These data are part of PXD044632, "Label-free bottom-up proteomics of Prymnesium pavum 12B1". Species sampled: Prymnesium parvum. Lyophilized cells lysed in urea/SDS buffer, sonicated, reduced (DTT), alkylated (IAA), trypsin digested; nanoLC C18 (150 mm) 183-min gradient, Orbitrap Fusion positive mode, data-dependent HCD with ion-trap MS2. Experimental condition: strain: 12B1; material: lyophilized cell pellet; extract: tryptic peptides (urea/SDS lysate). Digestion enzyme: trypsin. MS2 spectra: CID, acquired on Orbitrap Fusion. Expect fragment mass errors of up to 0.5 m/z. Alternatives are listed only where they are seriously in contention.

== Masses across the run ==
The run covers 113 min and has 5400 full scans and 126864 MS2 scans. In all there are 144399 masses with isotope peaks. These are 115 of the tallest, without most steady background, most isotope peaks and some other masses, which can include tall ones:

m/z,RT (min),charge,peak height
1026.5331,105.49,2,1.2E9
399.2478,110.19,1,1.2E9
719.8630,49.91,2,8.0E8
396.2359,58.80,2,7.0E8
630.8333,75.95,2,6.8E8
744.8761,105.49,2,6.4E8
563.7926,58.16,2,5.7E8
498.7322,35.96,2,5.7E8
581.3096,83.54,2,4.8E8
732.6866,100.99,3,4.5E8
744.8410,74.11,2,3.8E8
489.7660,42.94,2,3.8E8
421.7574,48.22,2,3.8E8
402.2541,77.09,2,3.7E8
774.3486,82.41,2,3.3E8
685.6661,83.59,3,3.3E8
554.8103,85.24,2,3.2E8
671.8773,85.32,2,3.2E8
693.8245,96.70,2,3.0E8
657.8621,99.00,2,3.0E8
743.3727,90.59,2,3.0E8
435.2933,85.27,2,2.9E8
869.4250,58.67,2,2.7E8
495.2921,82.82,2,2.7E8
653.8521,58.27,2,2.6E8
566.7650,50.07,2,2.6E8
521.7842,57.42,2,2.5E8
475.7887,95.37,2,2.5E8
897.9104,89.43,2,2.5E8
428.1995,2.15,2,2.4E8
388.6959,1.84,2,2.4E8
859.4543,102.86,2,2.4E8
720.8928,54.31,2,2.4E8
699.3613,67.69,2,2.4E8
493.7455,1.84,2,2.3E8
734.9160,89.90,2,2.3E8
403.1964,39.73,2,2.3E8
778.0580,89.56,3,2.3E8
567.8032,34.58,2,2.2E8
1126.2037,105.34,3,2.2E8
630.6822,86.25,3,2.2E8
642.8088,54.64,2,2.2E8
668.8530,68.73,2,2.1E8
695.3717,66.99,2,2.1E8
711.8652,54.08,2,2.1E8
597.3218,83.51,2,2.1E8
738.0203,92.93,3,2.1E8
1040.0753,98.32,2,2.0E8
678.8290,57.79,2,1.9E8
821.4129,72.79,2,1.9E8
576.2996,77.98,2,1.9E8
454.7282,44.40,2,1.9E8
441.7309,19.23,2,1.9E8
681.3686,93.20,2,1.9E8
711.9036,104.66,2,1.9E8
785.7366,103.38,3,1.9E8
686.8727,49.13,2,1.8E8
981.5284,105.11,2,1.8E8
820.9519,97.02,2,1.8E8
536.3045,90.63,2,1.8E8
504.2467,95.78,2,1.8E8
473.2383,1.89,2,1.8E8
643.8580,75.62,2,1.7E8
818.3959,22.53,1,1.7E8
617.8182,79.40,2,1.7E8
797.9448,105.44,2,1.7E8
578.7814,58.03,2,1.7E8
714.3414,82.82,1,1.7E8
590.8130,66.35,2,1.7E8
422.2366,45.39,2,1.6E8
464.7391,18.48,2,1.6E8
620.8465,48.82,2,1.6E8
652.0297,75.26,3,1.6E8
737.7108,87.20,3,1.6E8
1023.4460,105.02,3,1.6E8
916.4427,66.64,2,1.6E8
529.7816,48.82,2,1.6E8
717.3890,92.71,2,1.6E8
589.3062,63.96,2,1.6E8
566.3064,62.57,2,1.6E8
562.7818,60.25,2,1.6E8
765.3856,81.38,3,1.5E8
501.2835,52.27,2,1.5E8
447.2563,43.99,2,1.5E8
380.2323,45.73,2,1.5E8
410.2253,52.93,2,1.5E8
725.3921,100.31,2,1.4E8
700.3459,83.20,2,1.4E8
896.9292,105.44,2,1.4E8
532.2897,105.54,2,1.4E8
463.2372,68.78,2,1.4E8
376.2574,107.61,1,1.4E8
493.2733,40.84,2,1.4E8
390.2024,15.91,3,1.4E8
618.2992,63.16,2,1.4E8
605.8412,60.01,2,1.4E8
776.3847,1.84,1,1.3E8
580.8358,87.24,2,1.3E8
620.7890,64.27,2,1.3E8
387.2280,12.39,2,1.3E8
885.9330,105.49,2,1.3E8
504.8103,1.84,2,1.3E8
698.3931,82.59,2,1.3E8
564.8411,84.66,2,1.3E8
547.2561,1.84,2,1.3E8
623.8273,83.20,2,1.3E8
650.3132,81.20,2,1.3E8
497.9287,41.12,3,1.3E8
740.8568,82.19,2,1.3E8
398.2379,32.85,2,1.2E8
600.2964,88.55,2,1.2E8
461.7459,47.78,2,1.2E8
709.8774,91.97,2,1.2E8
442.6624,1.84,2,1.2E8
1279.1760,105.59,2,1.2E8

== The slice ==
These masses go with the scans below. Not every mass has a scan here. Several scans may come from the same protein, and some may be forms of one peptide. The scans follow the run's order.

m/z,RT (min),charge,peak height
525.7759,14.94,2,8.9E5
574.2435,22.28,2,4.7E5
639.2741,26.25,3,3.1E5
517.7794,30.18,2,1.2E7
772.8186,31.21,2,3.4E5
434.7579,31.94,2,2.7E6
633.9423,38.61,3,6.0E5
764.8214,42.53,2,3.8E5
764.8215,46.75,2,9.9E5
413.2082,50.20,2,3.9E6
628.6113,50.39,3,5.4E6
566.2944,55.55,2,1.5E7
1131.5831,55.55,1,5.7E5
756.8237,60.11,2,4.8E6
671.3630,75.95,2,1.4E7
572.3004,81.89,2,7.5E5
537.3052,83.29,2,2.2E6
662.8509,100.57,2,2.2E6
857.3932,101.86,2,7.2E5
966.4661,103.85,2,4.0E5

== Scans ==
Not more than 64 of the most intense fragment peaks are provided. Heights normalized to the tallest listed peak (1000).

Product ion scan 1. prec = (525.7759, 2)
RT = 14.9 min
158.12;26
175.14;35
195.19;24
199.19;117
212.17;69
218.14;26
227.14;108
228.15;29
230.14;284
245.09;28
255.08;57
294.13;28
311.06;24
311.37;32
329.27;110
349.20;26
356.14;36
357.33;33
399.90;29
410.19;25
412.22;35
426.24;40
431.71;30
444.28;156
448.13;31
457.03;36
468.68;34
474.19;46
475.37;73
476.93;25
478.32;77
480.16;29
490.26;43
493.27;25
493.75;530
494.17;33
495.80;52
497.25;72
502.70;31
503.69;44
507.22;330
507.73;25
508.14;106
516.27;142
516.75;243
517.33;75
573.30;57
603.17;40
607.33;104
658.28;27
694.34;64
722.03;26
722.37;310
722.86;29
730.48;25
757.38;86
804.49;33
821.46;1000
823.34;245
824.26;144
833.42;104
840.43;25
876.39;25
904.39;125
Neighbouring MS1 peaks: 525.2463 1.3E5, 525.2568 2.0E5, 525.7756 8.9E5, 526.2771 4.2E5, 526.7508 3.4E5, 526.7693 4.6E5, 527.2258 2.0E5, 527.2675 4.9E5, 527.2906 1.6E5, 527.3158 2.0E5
Peak annotations: 218.14 = y2 +AK; 478.32 = y4 +M[+15.9949]I; 607.33 = y5 +E; 722.37 = y6 +D; 821.46 = y7 +V; 230.14 = b2 +TK; 329.27 = b3 +V; 444.28 = b4 +D; 573.30 = b5 +E; 833.42 = b7 +M[+15.9949]I; 904.39 = b8 +A; 804.49 = y7-NH3; 212.17 = b2-H2O; 426.24 = b4-H2O; 516.75 = prec-H2O²⁺
Proposed sequence: TKVDEM[+15.9949]IAK [0.99]

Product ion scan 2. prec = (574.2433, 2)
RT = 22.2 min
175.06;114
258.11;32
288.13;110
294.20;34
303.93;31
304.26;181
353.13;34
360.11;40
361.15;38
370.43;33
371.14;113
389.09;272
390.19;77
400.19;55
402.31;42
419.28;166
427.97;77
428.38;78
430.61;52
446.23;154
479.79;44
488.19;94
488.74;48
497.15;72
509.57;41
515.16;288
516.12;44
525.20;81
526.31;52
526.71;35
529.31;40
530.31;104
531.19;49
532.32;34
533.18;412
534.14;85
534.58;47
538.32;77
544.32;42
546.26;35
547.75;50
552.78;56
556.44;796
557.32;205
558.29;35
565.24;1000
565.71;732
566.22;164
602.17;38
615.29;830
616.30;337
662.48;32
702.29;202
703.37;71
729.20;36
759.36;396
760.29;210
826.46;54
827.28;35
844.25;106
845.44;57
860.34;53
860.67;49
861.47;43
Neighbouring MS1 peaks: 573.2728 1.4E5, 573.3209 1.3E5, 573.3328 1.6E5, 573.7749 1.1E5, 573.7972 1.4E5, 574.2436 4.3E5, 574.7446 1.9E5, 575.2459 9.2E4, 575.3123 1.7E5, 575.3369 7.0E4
Peak annotations: 175.06 = y1 +R; 304.26 = y2 +E; 419.28 = y3 +D; 615.29 = y5 +PV; 702.29 = y6 +S; 759.36 = y7 +G; 860.34 = y8 +T; 488.19 = y9²⁺ +D; 288.13 = b3 +GDD; 389.09 = b4 +T; 446.23 = b5 +G; 533.18 = b6 +S; 729.20 = b8 +PV; 844.25 = b9 +D; 371.14 = b4-H2O; 515.16 = b6-H2O; 826.46 = b9-H2O; 565.24 = prec-H2O²⁺; 390.19 = b4 13C; 516.12 = b6-H2O 13C; 534.14 = b6 13C; 616.30 = y5 13C; 703.37 = y6 13C; 760.29 = y7 13C; 827.28 = b9-H2O 13C; 845.44 = b9 13C
Proposed sequence: GDDTGSPVDER [0.99]

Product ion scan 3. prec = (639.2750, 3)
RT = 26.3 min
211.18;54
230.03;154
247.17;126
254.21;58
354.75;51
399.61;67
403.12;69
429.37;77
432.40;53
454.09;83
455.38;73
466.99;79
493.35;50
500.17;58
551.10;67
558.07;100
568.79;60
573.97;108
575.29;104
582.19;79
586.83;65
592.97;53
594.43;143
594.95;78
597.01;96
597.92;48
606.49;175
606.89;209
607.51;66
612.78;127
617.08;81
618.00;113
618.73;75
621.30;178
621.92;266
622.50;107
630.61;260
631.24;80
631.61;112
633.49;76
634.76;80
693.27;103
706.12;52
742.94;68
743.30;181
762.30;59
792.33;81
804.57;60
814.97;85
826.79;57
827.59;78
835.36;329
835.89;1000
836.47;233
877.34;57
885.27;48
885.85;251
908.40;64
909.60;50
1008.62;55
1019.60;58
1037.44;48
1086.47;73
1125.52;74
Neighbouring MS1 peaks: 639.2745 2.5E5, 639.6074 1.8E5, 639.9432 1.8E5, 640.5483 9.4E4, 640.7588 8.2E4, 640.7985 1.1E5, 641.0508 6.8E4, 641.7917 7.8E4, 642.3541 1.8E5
Peak annotations: 575.29 = y5; 908.40 = y8 +SDM; 1037.44 = y9 +E; 612.78 = y11²⁺ +VS; 743.30 = y13²⁺ +NM[+15.9949]; 835.36 = y15²⁺ +GQ; 247.17 = b2 +VM[+15.9949]; 693.27 = b6; 792.33 = b7 +V; 885.85 = b16²⁺; 597.01 = b11-H2O²⁺
Proposed sequence: VM[+15.9949]GQNM[+15.9949]VSESDMGKDKQ [0.99]

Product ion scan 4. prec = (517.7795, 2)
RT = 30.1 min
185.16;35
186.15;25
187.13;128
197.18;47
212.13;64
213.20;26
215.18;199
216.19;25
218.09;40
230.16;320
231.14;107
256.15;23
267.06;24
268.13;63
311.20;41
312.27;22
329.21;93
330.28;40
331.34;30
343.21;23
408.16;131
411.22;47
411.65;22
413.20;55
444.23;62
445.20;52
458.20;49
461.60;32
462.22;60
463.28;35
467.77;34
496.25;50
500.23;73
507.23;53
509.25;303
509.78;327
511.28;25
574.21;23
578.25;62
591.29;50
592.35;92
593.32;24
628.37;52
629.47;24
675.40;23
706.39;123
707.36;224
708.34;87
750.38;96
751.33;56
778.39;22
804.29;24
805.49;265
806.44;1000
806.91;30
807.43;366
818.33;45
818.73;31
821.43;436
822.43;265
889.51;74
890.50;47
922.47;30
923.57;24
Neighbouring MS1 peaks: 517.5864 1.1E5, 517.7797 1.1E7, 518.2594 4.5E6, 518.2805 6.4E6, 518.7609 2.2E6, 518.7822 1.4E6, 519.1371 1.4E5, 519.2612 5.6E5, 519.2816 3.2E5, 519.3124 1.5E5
Compared with scan 1, the neutral mass is about 15.99 Da lighter. Recurring here: scan 1's b2, b3, b4 and y2. Moved by the same mass: scan 1's y4 to 462.22, y5 to 591.29, y6 to 706.39, y7 to 805.49.
Peak annotations: 218.09 = y2 +AK; 462.22 = y4 +MI; 591.29 = y5 +E; 706.39 = y6 +D; 805.49 = y7 +V; 230.16 = b2 +TK; 329.21 = b3 +V; 444.23 = b4 +D; 212.13 = b2-H2O; 311.20 = b3-H2O; 509.25 = prec-H2O²⁺
Proposed sequence: TKVDEMIAK [0.99]

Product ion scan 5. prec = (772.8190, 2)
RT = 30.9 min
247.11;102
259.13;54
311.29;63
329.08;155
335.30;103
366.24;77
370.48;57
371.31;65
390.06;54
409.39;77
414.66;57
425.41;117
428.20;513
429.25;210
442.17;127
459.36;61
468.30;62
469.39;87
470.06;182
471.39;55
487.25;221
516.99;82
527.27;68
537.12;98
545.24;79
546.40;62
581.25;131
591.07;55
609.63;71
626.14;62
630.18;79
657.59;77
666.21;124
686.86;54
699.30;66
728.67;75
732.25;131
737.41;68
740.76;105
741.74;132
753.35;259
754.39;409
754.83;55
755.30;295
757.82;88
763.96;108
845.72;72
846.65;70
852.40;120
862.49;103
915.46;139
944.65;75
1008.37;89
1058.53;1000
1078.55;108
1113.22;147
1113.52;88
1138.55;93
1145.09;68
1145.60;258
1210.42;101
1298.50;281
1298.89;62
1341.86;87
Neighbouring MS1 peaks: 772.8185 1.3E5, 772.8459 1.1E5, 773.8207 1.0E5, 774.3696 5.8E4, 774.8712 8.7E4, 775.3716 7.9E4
Relative to scan 3, the neutral mass is about 371.18 Da lighter. Recurring here: that scan's b2. Shifted by that mass: that scan's y8 to 537.12 (y5 here), y9 to 666.21 (y6 here).
Peak annotations: 335.30 = y3 +MGK; 537.12 = y5 +SD; 666.21 = y6 +E; 753.35 = y7 +S; 852.40 = y8 +V; 1113.22 = y10 +NM[+15.9949]; 1298.50 = y12 +GQ; 247.11 = b2 +VM[+15.9949]; 1008.37 = b9; 1210.42 = b11 +SD; 1078.55 = b10-NH3; 763.96 = prec-H2O²⁺
Proposed sequence: VM[+15.9949]GQNM[+15.9949]VSESDMGK [0.99]

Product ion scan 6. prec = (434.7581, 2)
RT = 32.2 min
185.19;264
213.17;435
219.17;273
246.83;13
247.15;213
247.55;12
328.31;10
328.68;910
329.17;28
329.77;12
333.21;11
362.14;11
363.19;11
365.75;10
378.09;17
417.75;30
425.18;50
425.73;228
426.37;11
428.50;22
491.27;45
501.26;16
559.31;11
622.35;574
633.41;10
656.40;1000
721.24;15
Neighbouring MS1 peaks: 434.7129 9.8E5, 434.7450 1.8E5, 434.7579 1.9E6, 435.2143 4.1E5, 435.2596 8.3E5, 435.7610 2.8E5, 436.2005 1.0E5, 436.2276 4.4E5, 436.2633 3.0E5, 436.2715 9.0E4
Peak annotations: 656.40 = y6; 328.68 = y6²⁺; 213.17 = b2 +VL; 185.19 = a2; 425.73 = prec-H2O²⁺
Proposed sequence: VLPPVSEK [0.90]

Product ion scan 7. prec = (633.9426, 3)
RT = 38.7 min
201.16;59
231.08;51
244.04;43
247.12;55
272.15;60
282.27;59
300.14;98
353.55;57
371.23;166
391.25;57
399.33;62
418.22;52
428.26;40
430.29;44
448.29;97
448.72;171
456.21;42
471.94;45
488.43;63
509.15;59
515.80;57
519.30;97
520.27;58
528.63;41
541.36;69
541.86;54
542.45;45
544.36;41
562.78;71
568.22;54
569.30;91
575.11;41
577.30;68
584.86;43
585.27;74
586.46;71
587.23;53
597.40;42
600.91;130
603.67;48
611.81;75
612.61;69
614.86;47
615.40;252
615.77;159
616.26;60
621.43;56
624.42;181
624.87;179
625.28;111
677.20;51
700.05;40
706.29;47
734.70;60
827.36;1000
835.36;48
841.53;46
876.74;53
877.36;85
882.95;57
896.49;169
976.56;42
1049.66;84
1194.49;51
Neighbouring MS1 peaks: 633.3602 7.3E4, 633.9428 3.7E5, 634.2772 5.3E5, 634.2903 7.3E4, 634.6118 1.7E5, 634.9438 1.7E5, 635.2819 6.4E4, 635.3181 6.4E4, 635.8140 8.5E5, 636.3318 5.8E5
Relative to scan 3, the neutral mass is about 16.00 Da lighter. The peaks in common include scan 3's b2. Moved by the same mass, divided by the ion's charge: that scan's b6 to 677.20, y15²⁺ to 827.36.
Peak annotations: 706.29 = y6; 519.30 = y9²⁺ +ESD; 562.78 = y10²⁺ +S; 827.36 = y15²⁺; 600.91 = y16³⁺ +M[+15.9949]; 247.12 = b2 +VM[+15.9949]; 677.20 = b6; 1194.49 = b11; 877.36 = b16²⁺
Proposed sequence: VM[+15.9949]GQNMVSESDMGKDKQ [0.95]

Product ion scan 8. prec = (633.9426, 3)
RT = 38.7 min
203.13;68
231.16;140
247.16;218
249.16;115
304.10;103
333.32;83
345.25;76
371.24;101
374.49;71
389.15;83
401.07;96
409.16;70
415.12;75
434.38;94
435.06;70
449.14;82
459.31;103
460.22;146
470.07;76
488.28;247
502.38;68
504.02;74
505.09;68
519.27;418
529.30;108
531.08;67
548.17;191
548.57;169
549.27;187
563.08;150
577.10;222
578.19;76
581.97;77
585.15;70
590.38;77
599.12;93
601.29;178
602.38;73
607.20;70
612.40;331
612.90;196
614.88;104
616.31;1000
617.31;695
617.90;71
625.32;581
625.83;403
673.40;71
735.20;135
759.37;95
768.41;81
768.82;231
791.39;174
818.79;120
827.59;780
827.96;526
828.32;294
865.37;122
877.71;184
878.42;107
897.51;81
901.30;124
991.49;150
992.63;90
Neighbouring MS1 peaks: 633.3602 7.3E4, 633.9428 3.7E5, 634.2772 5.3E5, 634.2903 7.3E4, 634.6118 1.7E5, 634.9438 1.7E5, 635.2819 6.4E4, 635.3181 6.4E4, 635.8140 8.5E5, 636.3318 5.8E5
Same precursor as scan 7 and at about the same time. The peaks in common include that scan's b2, b16²⁺, y9²⁺, y10²⁺ and y15²⁺.
Peak annotations: 519.27 = y9²⁺; 563.08 = y10²⁺ +S; 612.40 = y11²⁺ +V; 735.20 = y13²⁺ +NM; 827.59 = y15²⁺ +GQ; 901.30 = y16²⁺ +M[+15.9949]; 247.16 = b2 +VM[+15.9949]; 304.10 = b3 +G; 877.71 = b16²⁺; 415.12 = b4-NH3; 529.30 = b5-NH3; 759.37 = b7-NH3
Proposed sequence: VM[+15.9949]GQNMVSESDMGKDKQ [0.99]

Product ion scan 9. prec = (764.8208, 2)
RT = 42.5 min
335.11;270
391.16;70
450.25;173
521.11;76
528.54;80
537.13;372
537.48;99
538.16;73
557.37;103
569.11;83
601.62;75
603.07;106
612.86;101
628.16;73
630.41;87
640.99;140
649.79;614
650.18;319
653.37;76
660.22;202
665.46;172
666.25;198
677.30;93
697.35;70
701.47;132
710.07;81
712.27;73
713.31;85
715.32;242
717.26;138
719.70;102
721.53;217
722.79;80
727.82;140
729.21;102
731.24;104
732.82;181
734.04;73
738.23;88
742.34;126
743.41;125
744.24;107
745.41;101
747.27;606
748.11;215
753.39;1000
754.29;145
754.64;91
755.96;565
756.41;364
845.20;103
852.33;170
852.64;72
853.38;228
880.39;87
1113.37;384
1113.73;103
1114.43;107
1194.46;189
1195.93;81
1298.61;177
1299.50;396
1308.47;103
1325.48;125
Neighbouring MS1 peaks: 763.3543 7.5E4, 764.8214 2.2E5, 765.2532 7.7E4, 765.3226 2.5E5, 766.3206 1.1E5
Against scan 5, the neutral mass is about 16.00 Da lighter. Shared peaks include scan 5's y3, y5, y6, y7, y8, y10 and y12. Shifted by that mass: that scan's b11 to 1194.46.
Peak annotations: 335.11 = y3 +MGK; 450.25 = y4 +D; 537.13 = y5 +S; 666.25 = y6 +E; 753.39 = y7 +S; 852.33 = y8 +V; 1113.37 = y10 +NM[+15.9949]; 557.37 = y10²⁺; 1298.61 = y12 +GQ; 649.79 = y12²⁺; 715.32 = y13²⁺ +M; 677.30 = b6; 1194.46 = b11; 1325.48 = b12 +M; 660.22 = b6-NH3; 845.20 = b8-H2O; 1308.47 = b12-NH3; 755.96 = prec-H2O²⁺; 754.29 = y7 13C
Proposed sequence: VMGQNM[+15.9949]VSESDMGK [0.99]

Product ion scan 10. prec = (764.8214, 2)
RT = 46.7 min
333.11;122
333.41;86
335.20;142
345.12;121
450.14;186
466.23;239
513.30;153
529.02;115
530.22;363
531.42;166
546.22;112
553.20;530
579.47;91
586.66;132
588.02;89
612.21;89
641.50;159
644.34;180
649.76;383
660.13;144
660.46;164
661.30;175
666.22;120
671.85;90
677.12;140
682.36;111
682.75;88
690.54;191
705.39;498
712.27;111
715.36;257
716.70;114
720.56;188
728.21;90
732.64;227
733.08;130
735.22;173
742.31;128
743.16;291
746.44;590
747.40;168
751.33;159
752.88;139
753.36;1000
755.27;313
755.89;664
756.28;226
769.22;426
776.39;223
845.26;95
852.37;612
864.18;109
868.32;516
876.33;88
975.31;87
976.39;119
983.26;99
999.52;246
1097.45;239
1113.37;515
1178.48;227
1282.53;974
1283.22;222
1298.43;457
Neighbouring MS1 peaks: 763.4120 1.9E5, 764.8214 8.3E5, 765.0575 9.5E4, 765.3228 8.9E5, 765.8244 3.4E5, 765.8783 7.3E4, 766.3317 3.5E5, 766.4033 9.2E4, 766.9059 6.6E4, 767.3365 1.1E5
The same precursor as scan 9, but 4 min later. A modification may sit on another residue here, which would move the fragments between the two sites. Recurring here: that scan's y10, y12, y12²⁺ and y13²⁺.
Peak annotations: 466.23 = y4; 553.20 = y5 +S; 682.36 = y6 +E; 769.22 = y7 +S; 868.32 = y8 +V; 999.52 = y9 +M; 1113.37 = y10 +N; 1298.43 = y12 +GQ; 649.76 = y12²⁺; 715.36 = y13²⁺ +M; 530.22 = b5; 661.30 = b6 +M; 976.39 = b9 +VSE; 1178.48 = b11 +SD; 333.11 = y3-H2O; 513.30 = b5-NH3; 644.34 = b6-NH3; 742.31 = b7-H2O; 755.89 = prec-H2O²⁺; 531.42 = b5 13C
Proposed sequence: VMGQNMVSESDM[+15.9949]GK [0.98]

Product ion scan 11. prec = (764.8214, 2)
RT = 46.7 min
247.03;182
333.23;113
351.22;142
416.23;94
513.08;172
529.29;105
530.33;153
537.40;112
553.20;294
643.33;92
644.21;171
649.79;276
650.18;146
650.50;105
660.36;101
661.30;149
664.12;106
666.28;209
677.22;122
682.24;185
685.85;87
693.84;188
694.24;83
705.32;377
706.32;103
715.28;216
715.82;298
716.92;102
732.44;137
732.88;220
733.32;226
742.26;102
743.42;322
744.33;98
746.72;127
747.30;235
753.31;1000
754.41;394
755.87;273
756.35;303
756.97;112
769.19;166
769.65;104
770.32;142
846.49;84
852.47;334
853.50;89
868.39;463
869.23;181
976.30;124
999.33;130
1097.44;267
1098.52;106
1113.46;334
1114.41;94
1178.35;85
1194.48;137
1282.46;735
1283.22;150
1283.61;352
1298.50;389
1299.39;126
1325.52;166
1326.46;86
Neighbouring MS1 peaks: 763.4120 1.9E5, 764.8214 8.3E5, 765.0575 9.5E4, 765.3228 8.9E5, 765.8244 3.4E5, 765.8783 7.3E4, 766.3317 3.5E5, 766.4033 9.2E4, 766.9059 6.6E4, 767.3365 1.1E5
Same precursor as scan 10 and at about the same time. The peaks in common include that scan's y6, y7, y8, y9, y10, y12, y12²⁺ and y13²⁺.
Peak annotations: 351.22 = y3 +M[+15.9949]GK; 553.20 = y5 +SD; 682.24 = y6 +E; 769.19 = y7 +S; 868.39 = y8 +V; 999.33 = y9 +M; 1113.46 = y10 +N; 1298.50 = y12 +GQ; 649.79 = y12²⁺; 715.28 = y13²⁺ +M; 416.23 = b4; 530.33 = b5 +N; 661.30 = b6 +M; 976.30 = b9 +VSE; 1178.35 = b11 +SD; 1325.52 = b12 +M[+15.9949]; 643.33 = b6-H2O; 644.21 = b6-NH3; 742.26 = b7-H2O; 755.87 = prec-H2O²⁺; 869.23 = y8 13C; 1114.41 = y10 13C; 1299.39 = y12 13C; 1326.46 = b12 13C
Proposed sequence: VMGQNMVSESDM[+15.9949]GK [0.99]

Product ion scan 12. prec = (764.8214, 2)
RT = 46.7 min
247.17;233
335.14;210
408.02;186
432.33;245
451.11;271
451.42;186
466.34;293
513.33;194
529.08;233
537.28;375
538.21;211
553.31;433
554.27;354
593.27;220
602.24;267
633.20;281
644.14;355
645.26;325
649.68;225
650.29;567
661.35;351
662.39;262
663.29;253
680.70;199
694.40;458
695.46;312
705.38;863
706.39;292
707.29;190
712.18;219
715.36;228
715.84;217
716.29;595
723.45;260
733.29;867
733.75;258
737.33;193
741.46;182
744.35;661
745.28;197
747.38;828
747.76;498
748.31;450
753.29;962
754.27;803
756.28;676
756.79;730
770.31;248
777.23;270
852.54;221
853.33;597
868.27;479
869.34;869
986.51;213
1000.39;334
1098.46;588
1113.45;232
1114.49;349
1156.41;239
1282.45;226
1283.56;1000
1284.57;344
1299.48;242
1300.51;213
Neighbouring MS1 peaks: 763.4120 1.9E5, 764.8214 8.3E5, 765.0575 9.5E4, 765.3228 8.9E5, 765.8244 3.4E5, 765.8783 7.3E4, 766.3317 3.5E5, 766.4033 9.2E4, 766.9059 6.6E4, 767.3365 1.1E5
The same precursor as scan 10 and at about the same time. A modification may sit on another residue here, which would move the fragments between the two sites. The peaks in common include that scan's y10, y12²⁺ and y13²⁺.
Peak annotations: 335.14 = y3 +MGK; 537.28 = y5 +SD; 753.29 = y7 +SE; 852.54 = y8 +V; 1113.45 = y10 +NM[+15.9949]; 649.68 = y12²⁺ +GQ; 715.36 = y13²⁺ +M; 513.33 = b5-NH3
Proposed sequence: VMGQNM[+15.9949]VSESDMGK [0.65]; VMGQNMVSESDM[+15.9949]GK [0.20]; another sequence or form [0.15]
Localization is not certain.

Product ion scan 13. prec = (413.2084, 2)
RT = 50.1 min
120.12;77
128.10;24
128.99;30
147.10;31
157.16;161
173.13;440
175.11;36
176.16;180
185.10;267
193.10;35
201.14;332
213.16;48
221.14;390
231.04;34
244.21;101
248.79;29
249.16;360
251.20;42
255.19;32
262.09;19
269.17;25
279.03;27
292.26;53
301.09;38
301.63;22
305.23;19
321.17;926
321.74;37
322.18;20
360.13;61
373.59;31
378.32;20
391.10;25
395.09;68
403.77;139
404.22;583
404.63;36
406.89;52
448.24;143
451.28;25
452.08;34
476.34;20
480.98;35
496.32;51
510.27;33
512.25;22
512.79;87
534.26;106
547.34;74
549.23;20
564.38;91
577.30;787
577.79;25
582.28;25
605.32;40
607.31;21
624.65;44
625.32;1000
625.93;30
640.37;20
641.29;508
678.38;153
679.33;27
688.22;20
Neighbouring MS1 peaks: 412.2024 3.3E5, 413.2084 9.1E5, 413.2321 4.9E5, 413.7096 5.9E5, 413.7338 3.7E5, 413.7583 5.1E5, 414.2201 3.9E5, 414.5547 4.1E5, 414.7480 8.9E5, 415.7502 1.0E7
Peak annotations: 147.10 = y1 +K; 244.21 = y2 +P; 448.24 = y4 +GF; 577.30 = y5 +E; 678.38 = y6 +T; 249.16 = b2 +FT; 378.32 = b3 +E; 582.28 = b5 +GF; 231.04 = b2-H2O; 360.13 = b3-H2O; 564.38 = b5-H2O; 221.14 = a2; 404.22 = prec-H2O²⁺
Proposed sequence: FTEGFPK [0.99]

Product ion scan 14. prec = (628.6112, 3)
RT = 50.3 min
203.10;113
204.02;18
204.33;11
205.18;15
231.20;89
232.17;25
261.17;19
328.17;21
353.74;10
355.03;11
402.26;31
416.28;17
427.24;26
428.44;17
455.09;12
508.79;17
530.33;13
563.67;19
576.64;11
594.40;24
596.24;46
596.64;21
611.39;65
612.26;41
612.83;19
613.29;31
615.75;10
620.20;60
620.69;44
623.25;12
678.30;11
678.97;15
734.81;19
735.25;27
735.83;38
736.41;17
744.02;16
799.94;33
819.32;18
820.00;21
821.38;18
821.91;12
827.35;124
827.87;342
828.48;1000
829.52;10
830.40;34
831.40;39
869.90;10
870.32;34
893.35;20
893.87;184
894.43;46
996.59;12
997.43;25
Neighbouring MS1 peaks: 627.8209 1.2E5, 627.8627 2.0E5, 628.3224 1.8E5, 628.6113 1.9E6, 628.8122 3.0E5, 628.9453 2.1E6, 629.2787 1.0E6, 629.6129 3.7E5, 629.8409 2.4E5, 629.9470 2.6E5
Peak annotations: 827.35 = y15²⁺; 231.20 = b2 +VM; 830.40 = b8-NH3; 203.10 = a2
Proposed sequence: VMGQNMVSESDMGKDKQ [0.90]

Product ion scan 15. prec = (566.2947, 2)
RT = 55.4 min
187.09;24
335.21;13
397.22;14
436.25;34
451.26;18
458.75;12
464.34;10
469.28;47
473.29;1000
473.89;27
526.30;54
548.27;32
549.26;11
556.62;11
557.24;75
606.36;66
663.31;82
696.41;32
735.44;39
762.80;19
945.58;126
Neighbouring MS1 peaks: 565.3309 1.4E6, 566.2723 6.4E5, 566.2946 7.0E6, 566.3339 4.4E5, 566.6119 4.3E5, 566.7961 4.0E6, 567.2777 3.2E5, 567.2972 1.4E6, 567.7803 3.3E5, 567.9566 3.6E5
Peak annotations: 335.21 = y3 +TSK; 436.25 = y4 +T; 606.36 = y6 +GL; 735.44 = y7 +E; 945.58 = y9 +PL; 473.29 = y9²⁺; 187.09 = b2 +GE; 397.22 = b4 +PL; 526.30 = b5 +E; 696.41 = b7 +GL; 557.24 = prec-H2O²⁺
Proposed sequence: GEPLEGLTTSK [0.99]

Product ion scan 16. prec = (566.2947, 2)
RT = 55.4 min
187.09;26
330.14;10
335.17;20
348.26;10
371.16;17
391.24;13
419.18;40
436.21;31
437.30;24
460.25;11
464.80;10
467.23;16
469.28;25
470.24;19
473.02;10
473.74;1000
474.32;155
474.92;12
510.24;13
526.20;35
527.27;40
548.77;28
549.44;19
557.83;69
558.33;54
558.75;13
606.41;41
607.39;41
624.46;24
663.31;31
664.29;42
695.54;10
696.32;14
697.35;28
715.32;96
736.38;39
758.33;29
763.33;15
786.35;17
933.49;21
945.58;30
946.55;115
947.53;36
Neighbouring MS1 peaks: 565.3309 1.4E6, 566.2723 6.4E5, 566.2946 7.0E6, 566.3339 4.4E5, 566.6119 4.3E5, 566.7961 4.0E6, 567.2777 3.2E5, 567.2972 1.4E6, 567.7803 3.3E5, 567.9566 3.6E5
The same precursor as scan 15 and at about the same time. Shared peaks include that scan's b2, b5, y3, y4, y6, y9 and y9²⁺.
Peak annotations: 335.17 = y3 +TSK; 436.21 = y4 +T; 606.41 = y6 +GL; 945.58 = y9 +PLE; 473.74 = y9²⁺; 187.09 = b2 +GE; 526.20 = b5 +PLE; 419.18 = y4-NH3
Proposed sequence: GEPLEGLTTSK [0.90]

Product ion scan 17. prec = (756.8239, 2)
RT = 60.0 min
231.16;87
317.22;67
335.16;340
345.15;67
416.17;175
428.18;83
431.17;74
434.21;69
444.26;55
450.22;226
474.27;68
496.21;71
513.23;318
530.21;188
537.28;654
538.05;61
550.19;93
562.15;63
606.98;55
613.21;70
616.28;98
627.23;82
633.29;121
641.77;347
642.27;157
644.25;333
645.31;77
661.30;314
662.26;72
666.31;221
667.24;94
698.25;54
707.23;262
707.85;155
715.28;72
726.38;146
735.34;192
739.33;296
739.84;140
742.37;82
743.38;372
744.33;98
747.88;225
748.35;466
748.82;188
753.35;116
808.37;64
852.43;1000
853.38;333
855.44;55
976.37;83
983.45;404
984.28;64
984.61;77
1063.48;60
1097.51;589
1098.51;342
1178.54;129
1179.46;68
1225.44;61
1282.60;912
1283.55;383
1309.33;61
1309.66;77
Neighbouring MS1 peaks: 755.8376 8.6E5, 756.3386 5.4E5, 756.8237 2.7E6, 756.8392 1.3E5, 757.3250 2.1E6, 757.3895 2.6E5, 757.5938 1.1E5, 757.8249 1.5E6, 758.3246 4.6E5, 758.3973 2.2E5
Relative to scan 9, this peptide measures about 15.99 Da lighter. Shared peaks include scan 9's y3, y4, y5, y6, y7 and y8. Moved by the same mass: scan 9's b6 to 661.30, b11 to 1178.54, b12 to 1309.66, y10 to 1097.51, y12 to 1282.60.
Peak annotations: 335.16 = y3 +MGK; 450.22 = y4 +D; 537.28 = y5 +S; 666.31 = y6 +E; 753.35 = y7 +S; 852.43 = y8 +V; 983.45 = y9 +M; 1097.51 = y10 +N; 1225.44 = y11 +Q; 613.21 = y11²⁺; 1282.60 = y12 +G; 641.77 = y12²⁺; 707.23 = y13²⁺ +M; 231.16 = b2 +VM; 416.17 = b4 +GQ; 530.21 = b5 +N; 661.30 = b6 +M; 976.37 = b9 +VSE; 1063.48 = b10 +S; 1178.54 = b11 +D; 1309.66 = b12 +M; 317.22 = y3-H2O; 735.34 = y7-H2O; 513.23 = b5-NH3; 644.25 = b6-NH3; 742.37 = b7-H2O; 743.38 = b7-NH3; 633.29 = a6; 747.88 = prec-H2O²⁺; 645.31 = b6-NH3 13C; 662.26 = b6 13C; 667.24 = y6 13C; 744.33 = b7-NH3 13C; 853.38 = y8 13C; 984.28 = y9 13C; 1098.51 = y10 13C; 1179.46 = b11 13C; 1283.55 = y12 13C
Proposed sequence: VMGQNMVSESDMGK [0.99]

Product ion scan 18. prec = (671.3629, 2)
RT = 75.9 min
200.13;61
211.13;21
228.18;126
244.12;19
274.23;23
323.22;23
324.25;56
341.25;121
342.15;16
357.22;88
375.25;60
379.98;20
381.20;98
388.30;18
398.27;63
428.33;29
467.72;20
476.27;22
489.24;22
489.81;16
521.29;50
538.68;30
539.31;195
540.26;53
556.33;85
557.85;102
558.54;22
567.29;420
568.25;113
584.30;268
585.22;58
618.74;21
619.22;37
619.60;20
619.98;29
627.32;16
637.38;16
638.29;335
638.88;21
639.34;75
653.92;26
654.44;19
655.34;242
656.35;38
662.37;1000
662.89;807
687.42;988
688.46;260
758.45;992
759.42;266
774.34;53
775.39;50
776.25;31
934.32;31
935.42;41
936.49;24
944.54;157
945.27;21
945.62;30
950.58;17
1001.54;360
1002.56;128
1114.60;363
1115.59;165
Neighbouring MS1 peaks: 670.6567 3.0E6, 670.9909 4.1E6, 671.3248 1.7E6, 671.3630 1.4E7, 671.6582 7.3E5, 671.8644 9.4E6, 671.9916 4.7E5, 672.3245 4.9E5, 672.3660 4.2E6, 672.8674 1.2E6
Peak annotations: 274.23 = y2 +VR; 375.25 = y3 +T; 476.27 = y4 +T; 687.42 = y6 +PN; 758.45 = y7 +A; 944.54 = y8 +W; 1001.54 = y9 +G; 1114.60 = y10 +L; 557.85 = y10²⁺; 228.18 = b2 +QV; 341.25 = b3 +L; 398.27 = b4 +G; 584.30 = b5 +W; 655.34 = b6 +A; 357.22 = y3-H2O; 211.13 = b2-NH3; 323.22 = b3-H2O; 324.25 = b3-NH3; 381.20 = b4-NH3; 567.29 = b5-NH3; 637.38 = b6-H2O; 200.13 = a2; 556.33 = a5; 662.37 = prec-H2O²⁺; 568.25 = b5-NH3 13C; 585.22 = b5 13C; 656.35 = b6 13C; 688.46 = y6 13C; 759.42 = y7 13C; 1002.56 = y9 13C; 1115.59 = y10 13C
Proposed sequence: QVLGWAPNTTVR [0.99]

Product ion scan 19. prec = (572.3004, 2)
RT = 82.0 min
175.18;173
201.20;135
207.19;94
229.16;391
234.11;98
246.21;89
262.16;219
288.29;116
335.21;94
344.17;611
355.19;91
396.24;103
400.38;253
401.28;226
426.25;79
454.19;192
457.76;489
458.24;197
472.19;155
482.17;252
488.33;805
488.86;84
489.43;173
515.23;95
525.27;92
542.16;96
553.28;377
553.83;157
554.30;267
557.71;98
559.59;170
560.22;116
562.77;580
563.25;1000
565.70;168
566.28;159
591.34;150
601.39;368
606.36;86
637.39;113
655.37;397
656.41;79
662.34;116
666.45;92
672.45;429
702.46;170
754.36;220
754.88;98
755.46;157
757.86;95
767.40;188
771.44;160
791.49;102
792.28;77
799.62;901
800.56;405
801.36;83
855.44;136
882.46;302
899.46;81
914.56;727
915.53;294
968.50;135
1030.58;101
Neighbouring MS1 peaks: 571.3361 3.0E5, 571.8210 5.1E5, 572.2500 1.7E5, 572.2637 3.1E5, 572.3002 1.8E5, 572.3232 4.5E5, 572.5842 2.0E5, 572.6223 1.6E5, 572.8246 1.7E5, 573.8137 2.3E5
Peak annotations: 175.18 = y1 +R; 246.21 = y2 +A; 601.39 = y5 +ELL; 672.45 = y6 +A; 771.44 = y7 +V; 899.46 = y9 +GA; 355.19 = b4-H2O; 525.27 = b6-H2O; 767.40 = b8-H2O; 472.19 = b5 or y4; 563.25 = prec-H2O²⁺
Proposed sequence: EDGAVAELLAR [0.95]

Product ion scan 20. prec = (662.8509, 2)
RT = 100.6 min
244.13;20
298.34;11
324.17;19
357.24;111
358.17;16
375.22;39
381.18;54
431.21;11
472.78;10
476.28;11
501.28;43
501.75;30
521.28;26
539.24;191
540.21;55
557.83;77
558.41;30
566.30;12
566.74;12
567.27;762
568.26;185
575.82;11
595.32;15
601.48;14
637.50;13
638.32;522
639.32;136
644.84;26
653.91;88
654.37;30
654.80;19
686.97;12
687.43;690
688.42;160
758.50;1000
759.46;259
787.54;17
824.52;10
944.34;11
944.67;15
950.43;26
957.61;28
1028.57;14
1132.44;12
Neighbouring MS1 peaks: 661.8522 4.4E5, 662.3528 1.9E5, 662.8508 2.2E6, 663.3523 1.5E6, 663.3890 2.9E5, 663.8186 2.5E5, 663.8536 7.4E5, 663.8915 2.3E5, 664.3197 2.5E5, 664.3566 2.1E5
Against scan 18, the neutral mass is about 17.02 Da lighter. The peaks in common include that scan's y3, y4, y6, y7 and y10²⁺. Shifted by that mass: scan 18's b4 to 381.18, b5 to 567.27, b6 to 638.32.
Peak annotations: 375.22 = y3 +TVR; 476.28 = y4 +T; 687.43 = y6 +PN; 758.50 = y7 +A; 501.28 = y9²⁺ +GW; 557.83 = y10²⁺ +L; 381.18 = b4; 567.27 = b5 +W; 638.32 = b6 +A; 950.43 = b9 +PNT; 357.24 = y3-H2O; 539.24 = a5; 653.91 = prec-H2O²⁺; 568.26 = b5 13C; 639.32 = b6 13C; 688.42 = y6 13C; 759.46 = y7 13C
Proposed sequence: [-17.0265]-QVLGWAPNTTVR [0.99]

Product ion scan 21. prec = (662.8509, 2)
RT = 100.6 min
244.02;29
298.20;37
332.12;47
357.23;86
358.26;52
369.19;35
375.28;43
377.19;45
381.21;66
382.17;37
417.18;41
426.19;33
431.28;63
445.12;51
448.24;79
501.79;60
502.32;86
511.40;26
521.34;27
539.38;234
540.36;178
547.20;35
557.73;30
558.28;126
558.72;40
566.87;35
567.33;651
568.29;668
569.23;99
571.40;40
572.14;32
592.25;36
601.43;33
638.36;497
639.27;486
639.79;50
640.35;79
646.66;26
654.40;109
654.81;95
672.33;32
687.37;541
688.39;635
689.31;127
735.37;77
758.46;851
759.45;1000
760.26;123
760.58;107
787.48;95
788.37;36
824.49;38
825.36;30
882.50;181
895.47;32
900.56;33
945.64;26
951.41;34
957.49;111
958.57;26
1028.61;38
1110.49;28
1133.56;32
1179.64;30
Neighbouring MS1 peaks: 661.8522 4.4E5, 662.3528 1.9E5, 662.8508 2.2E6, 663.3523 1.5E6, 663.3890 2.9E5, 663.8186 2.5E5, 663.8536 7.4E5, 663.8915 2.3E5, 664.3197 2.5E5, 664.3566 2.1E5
The same precursor as scan 20 and at about the same time. Recurring here: scan 20's b4, b5, b6, y3, y6, y7 and y10²⁺.
Peak annotations: 375.28 = y3 +TVR; 687.37 = y6 +PNT; 758.46 = y7 +A; 558.28 = y10²⁺ +LGW; 381.21 = b4; 567.33 = b5 +W; 638.36 = b6 +A; 735.37 = b7 +P; 357.23 = y3-H2O; 1133.56 = b11-NH3; 539.38 = a5; 654.81 = prec-NH3²⁺
Proposed sequence: [-17.0265]-QVLGWAPNTTVR [0.98]

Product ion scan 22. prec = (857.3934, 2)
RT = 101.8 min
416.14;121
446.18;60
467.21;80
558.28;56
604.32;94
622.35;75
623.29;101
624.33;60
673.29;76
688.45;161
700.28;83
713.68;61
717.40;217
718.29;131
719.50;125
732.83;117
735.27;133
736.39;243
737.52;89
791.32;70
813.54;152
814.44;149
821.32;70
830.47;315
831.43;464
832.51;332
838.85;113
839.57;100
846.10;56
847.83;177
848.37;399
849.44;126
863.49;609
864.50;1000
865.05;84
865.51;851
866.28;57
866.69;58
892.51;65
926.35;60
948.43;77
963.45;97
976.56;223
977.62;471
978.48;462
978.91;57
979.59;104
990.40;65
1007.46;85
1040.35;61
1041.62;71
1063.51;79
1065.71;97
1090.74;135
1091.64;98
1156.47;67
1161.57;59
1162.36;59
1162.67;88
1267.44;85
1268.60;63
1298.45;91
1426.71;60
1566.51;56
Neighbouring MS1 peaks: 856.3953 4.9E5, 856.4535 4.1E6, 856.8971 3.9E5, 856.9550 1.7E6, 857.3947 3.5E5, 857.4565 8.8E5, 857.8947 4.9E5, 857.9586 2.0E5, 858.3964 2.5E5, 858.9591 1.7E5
Peak annotations: 416.14 = y4; 558.28 = y6 +AA; 673.29 = y7 +D; 446.18 = y9²⁺ +FA; 948.43 = y10 +G; 1063.51 = y11 +D; 1426.71 = y14 +SYL; 1041.62 = b9; 1156.47 = b10 +D; 1298.45 = b12 +AA; 623.29 = a5; 848.37 = prec-H2O²⁺
Proposed sequence: TWSYLDGFADAAGPSR [0.90]

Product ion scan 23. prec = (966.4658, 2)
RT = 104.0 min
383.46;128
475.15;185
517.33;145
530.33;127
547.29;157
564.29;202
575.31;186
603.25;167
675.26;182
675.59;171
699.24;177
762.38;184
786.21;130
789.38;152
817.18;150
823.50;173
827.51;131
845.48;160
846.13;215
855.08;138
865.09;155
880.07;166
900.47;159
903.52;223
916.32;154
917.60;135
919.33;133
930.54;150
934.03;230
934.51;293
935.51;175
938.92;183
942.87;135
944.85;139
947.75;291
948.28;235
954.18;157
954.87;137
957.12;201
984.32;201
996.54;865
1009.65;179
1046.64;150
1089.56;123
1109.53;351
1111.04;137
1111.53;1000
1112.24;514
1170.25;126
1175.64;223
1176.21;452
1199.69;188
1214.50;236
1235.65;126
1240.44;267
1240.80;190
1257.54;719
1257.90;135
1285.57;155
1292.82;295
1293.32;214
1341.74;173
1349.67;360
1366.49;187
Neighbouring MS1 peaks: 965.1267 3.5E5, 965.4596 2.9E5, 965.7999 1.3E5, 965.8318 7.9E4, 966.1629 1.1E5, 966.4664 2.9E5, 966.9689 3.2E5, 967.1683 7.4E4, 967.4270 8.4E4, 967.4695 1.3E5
Peak annotations: 517.33 = y5; 762.38 = y7 +NM; 996.54 = y9 +SF; 1109.53 = y10 +I; 1240.44 = y11 +M; 1341.74 = y12 +T; 823.50 = b7; 675.26 = b6-NH3
Proposed sequence: ILYNSTMISFNMAEAAR [0.90]

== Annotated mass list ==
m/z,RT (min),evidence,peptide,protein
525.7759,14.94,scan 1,TKVDEM[+15.9949]IAK,NAD-dependent epimerase/dehydratase domain-containing protein (A0AB34J5H8)
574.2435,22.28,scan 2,GDDTGSPVDER,RRM domain-containing protein (A0AB34IVB2)
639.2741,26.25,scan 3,VM[+15.9949]GQNM[+15.9949]VSESDMGKDKQ,NAD-dependent epimerase/dehydratase domain-containing protein (A0AB34J5H8)
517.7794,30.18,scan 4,TKVDEMIAK,NAD-dependent epimerase/dehydratase domain-containing protein (A0AB34J5H8)
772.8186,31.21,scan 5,VM[+15.9949]GQNM[+15.9949]VSESDMGK,NAD-dependent epimerase/dehydratase domain-containing protein (A0AB34J5H8)
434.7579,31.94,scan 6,VLPPVSEK,NAD-dependent epimerase/dehydratase domain-containing protein (A0AB34J5H8)
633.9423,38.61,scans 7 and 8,VM[+15.9949]GQNMVSESDMGKDKQ,NAD-dependent epimerase/dehydratase domain-containing protein (A0AB34J5H8)
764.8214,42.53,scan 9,VMGQNM[+15.9949]VSESDMGK,NAD-dependent epimerase/dehydratase domain-containing protein (A0AB34J5H8)
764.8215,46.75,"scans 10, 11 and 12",VMGQNMVSESDM[+15.9949]GK,NAD-dependent epimerase/dehydratase domain-containing protein (A0AB34J5H8)
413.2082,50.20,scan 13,FTEGFPK,NAD-dependent epimerase/dehydratase domain-containing protein (A0AB34J5H8)
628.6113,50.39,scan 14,VMGQNMVSESDMGKDKQ,NAD-dependent epimerase/dehydratase domain-containing protein (A0AB34J5H8)
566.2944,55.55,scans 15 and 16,GEPLEGLTTSK,NAD-dependent epimerase/dehydratase domain-containing protein (A0AB34J5H8)
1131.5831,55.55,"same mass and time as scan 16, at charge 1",GEPLEGLTTSK,NAD-dependent epimerase/dehydratase domain-containing protein (A0AB34J5H8)
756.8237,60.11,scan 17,VMGQNMVSESDMGK,NAD-dependent epimerase/dehydratase domain-containing protein (A0AB34J5H8)
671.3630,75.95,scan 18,QVLGWAPNTTVR,NAD-dependent epimerase/dehydratase domain-containing protein (A0AB34J5H8)
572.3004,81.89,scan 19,EDGAVAELLAR,RRM domain-containing protein (A0AB34IVB2)
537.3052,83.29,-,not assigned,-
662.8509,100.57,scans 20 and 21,[-17.0265]-QVLGWAPNTTVR,NAD-dependent epimerase/dehydratase domain-containing protein (A0AB34J5H8)
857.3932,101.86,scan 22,TWSYLDGFADAAGPSR,RRM domain-containing protein (A0AB34IVB2)
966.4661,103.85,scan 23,ILYNSTMISFNMAEAAR,NAD-dependent epimerase/dehydratase domain-containing protein (A0AB34J5H8)

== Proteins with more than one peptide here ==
- Scans 1, 3, 4, 5, 6, 7, 8, 9, 10, 11, 12, 13, 14, 15, 16, 17, 18, 20, 21 and 23: 8 peptides of NAD-dependent epimerase/dehydratase domain-containing protein (AB1Y20_003681, A0AB34J5H8). These scans cover residues 2-9, 11-17, 105-121, 305-316 and 328-364 of its 364 residues.
- Scans 2, 19 and 22: 3 peptides of RRM domain-containing protein (AB1Y20_007473, A0AB34IVB2). These scans cover residues 40-50, 324-334 and 368-383 of its 486 residues.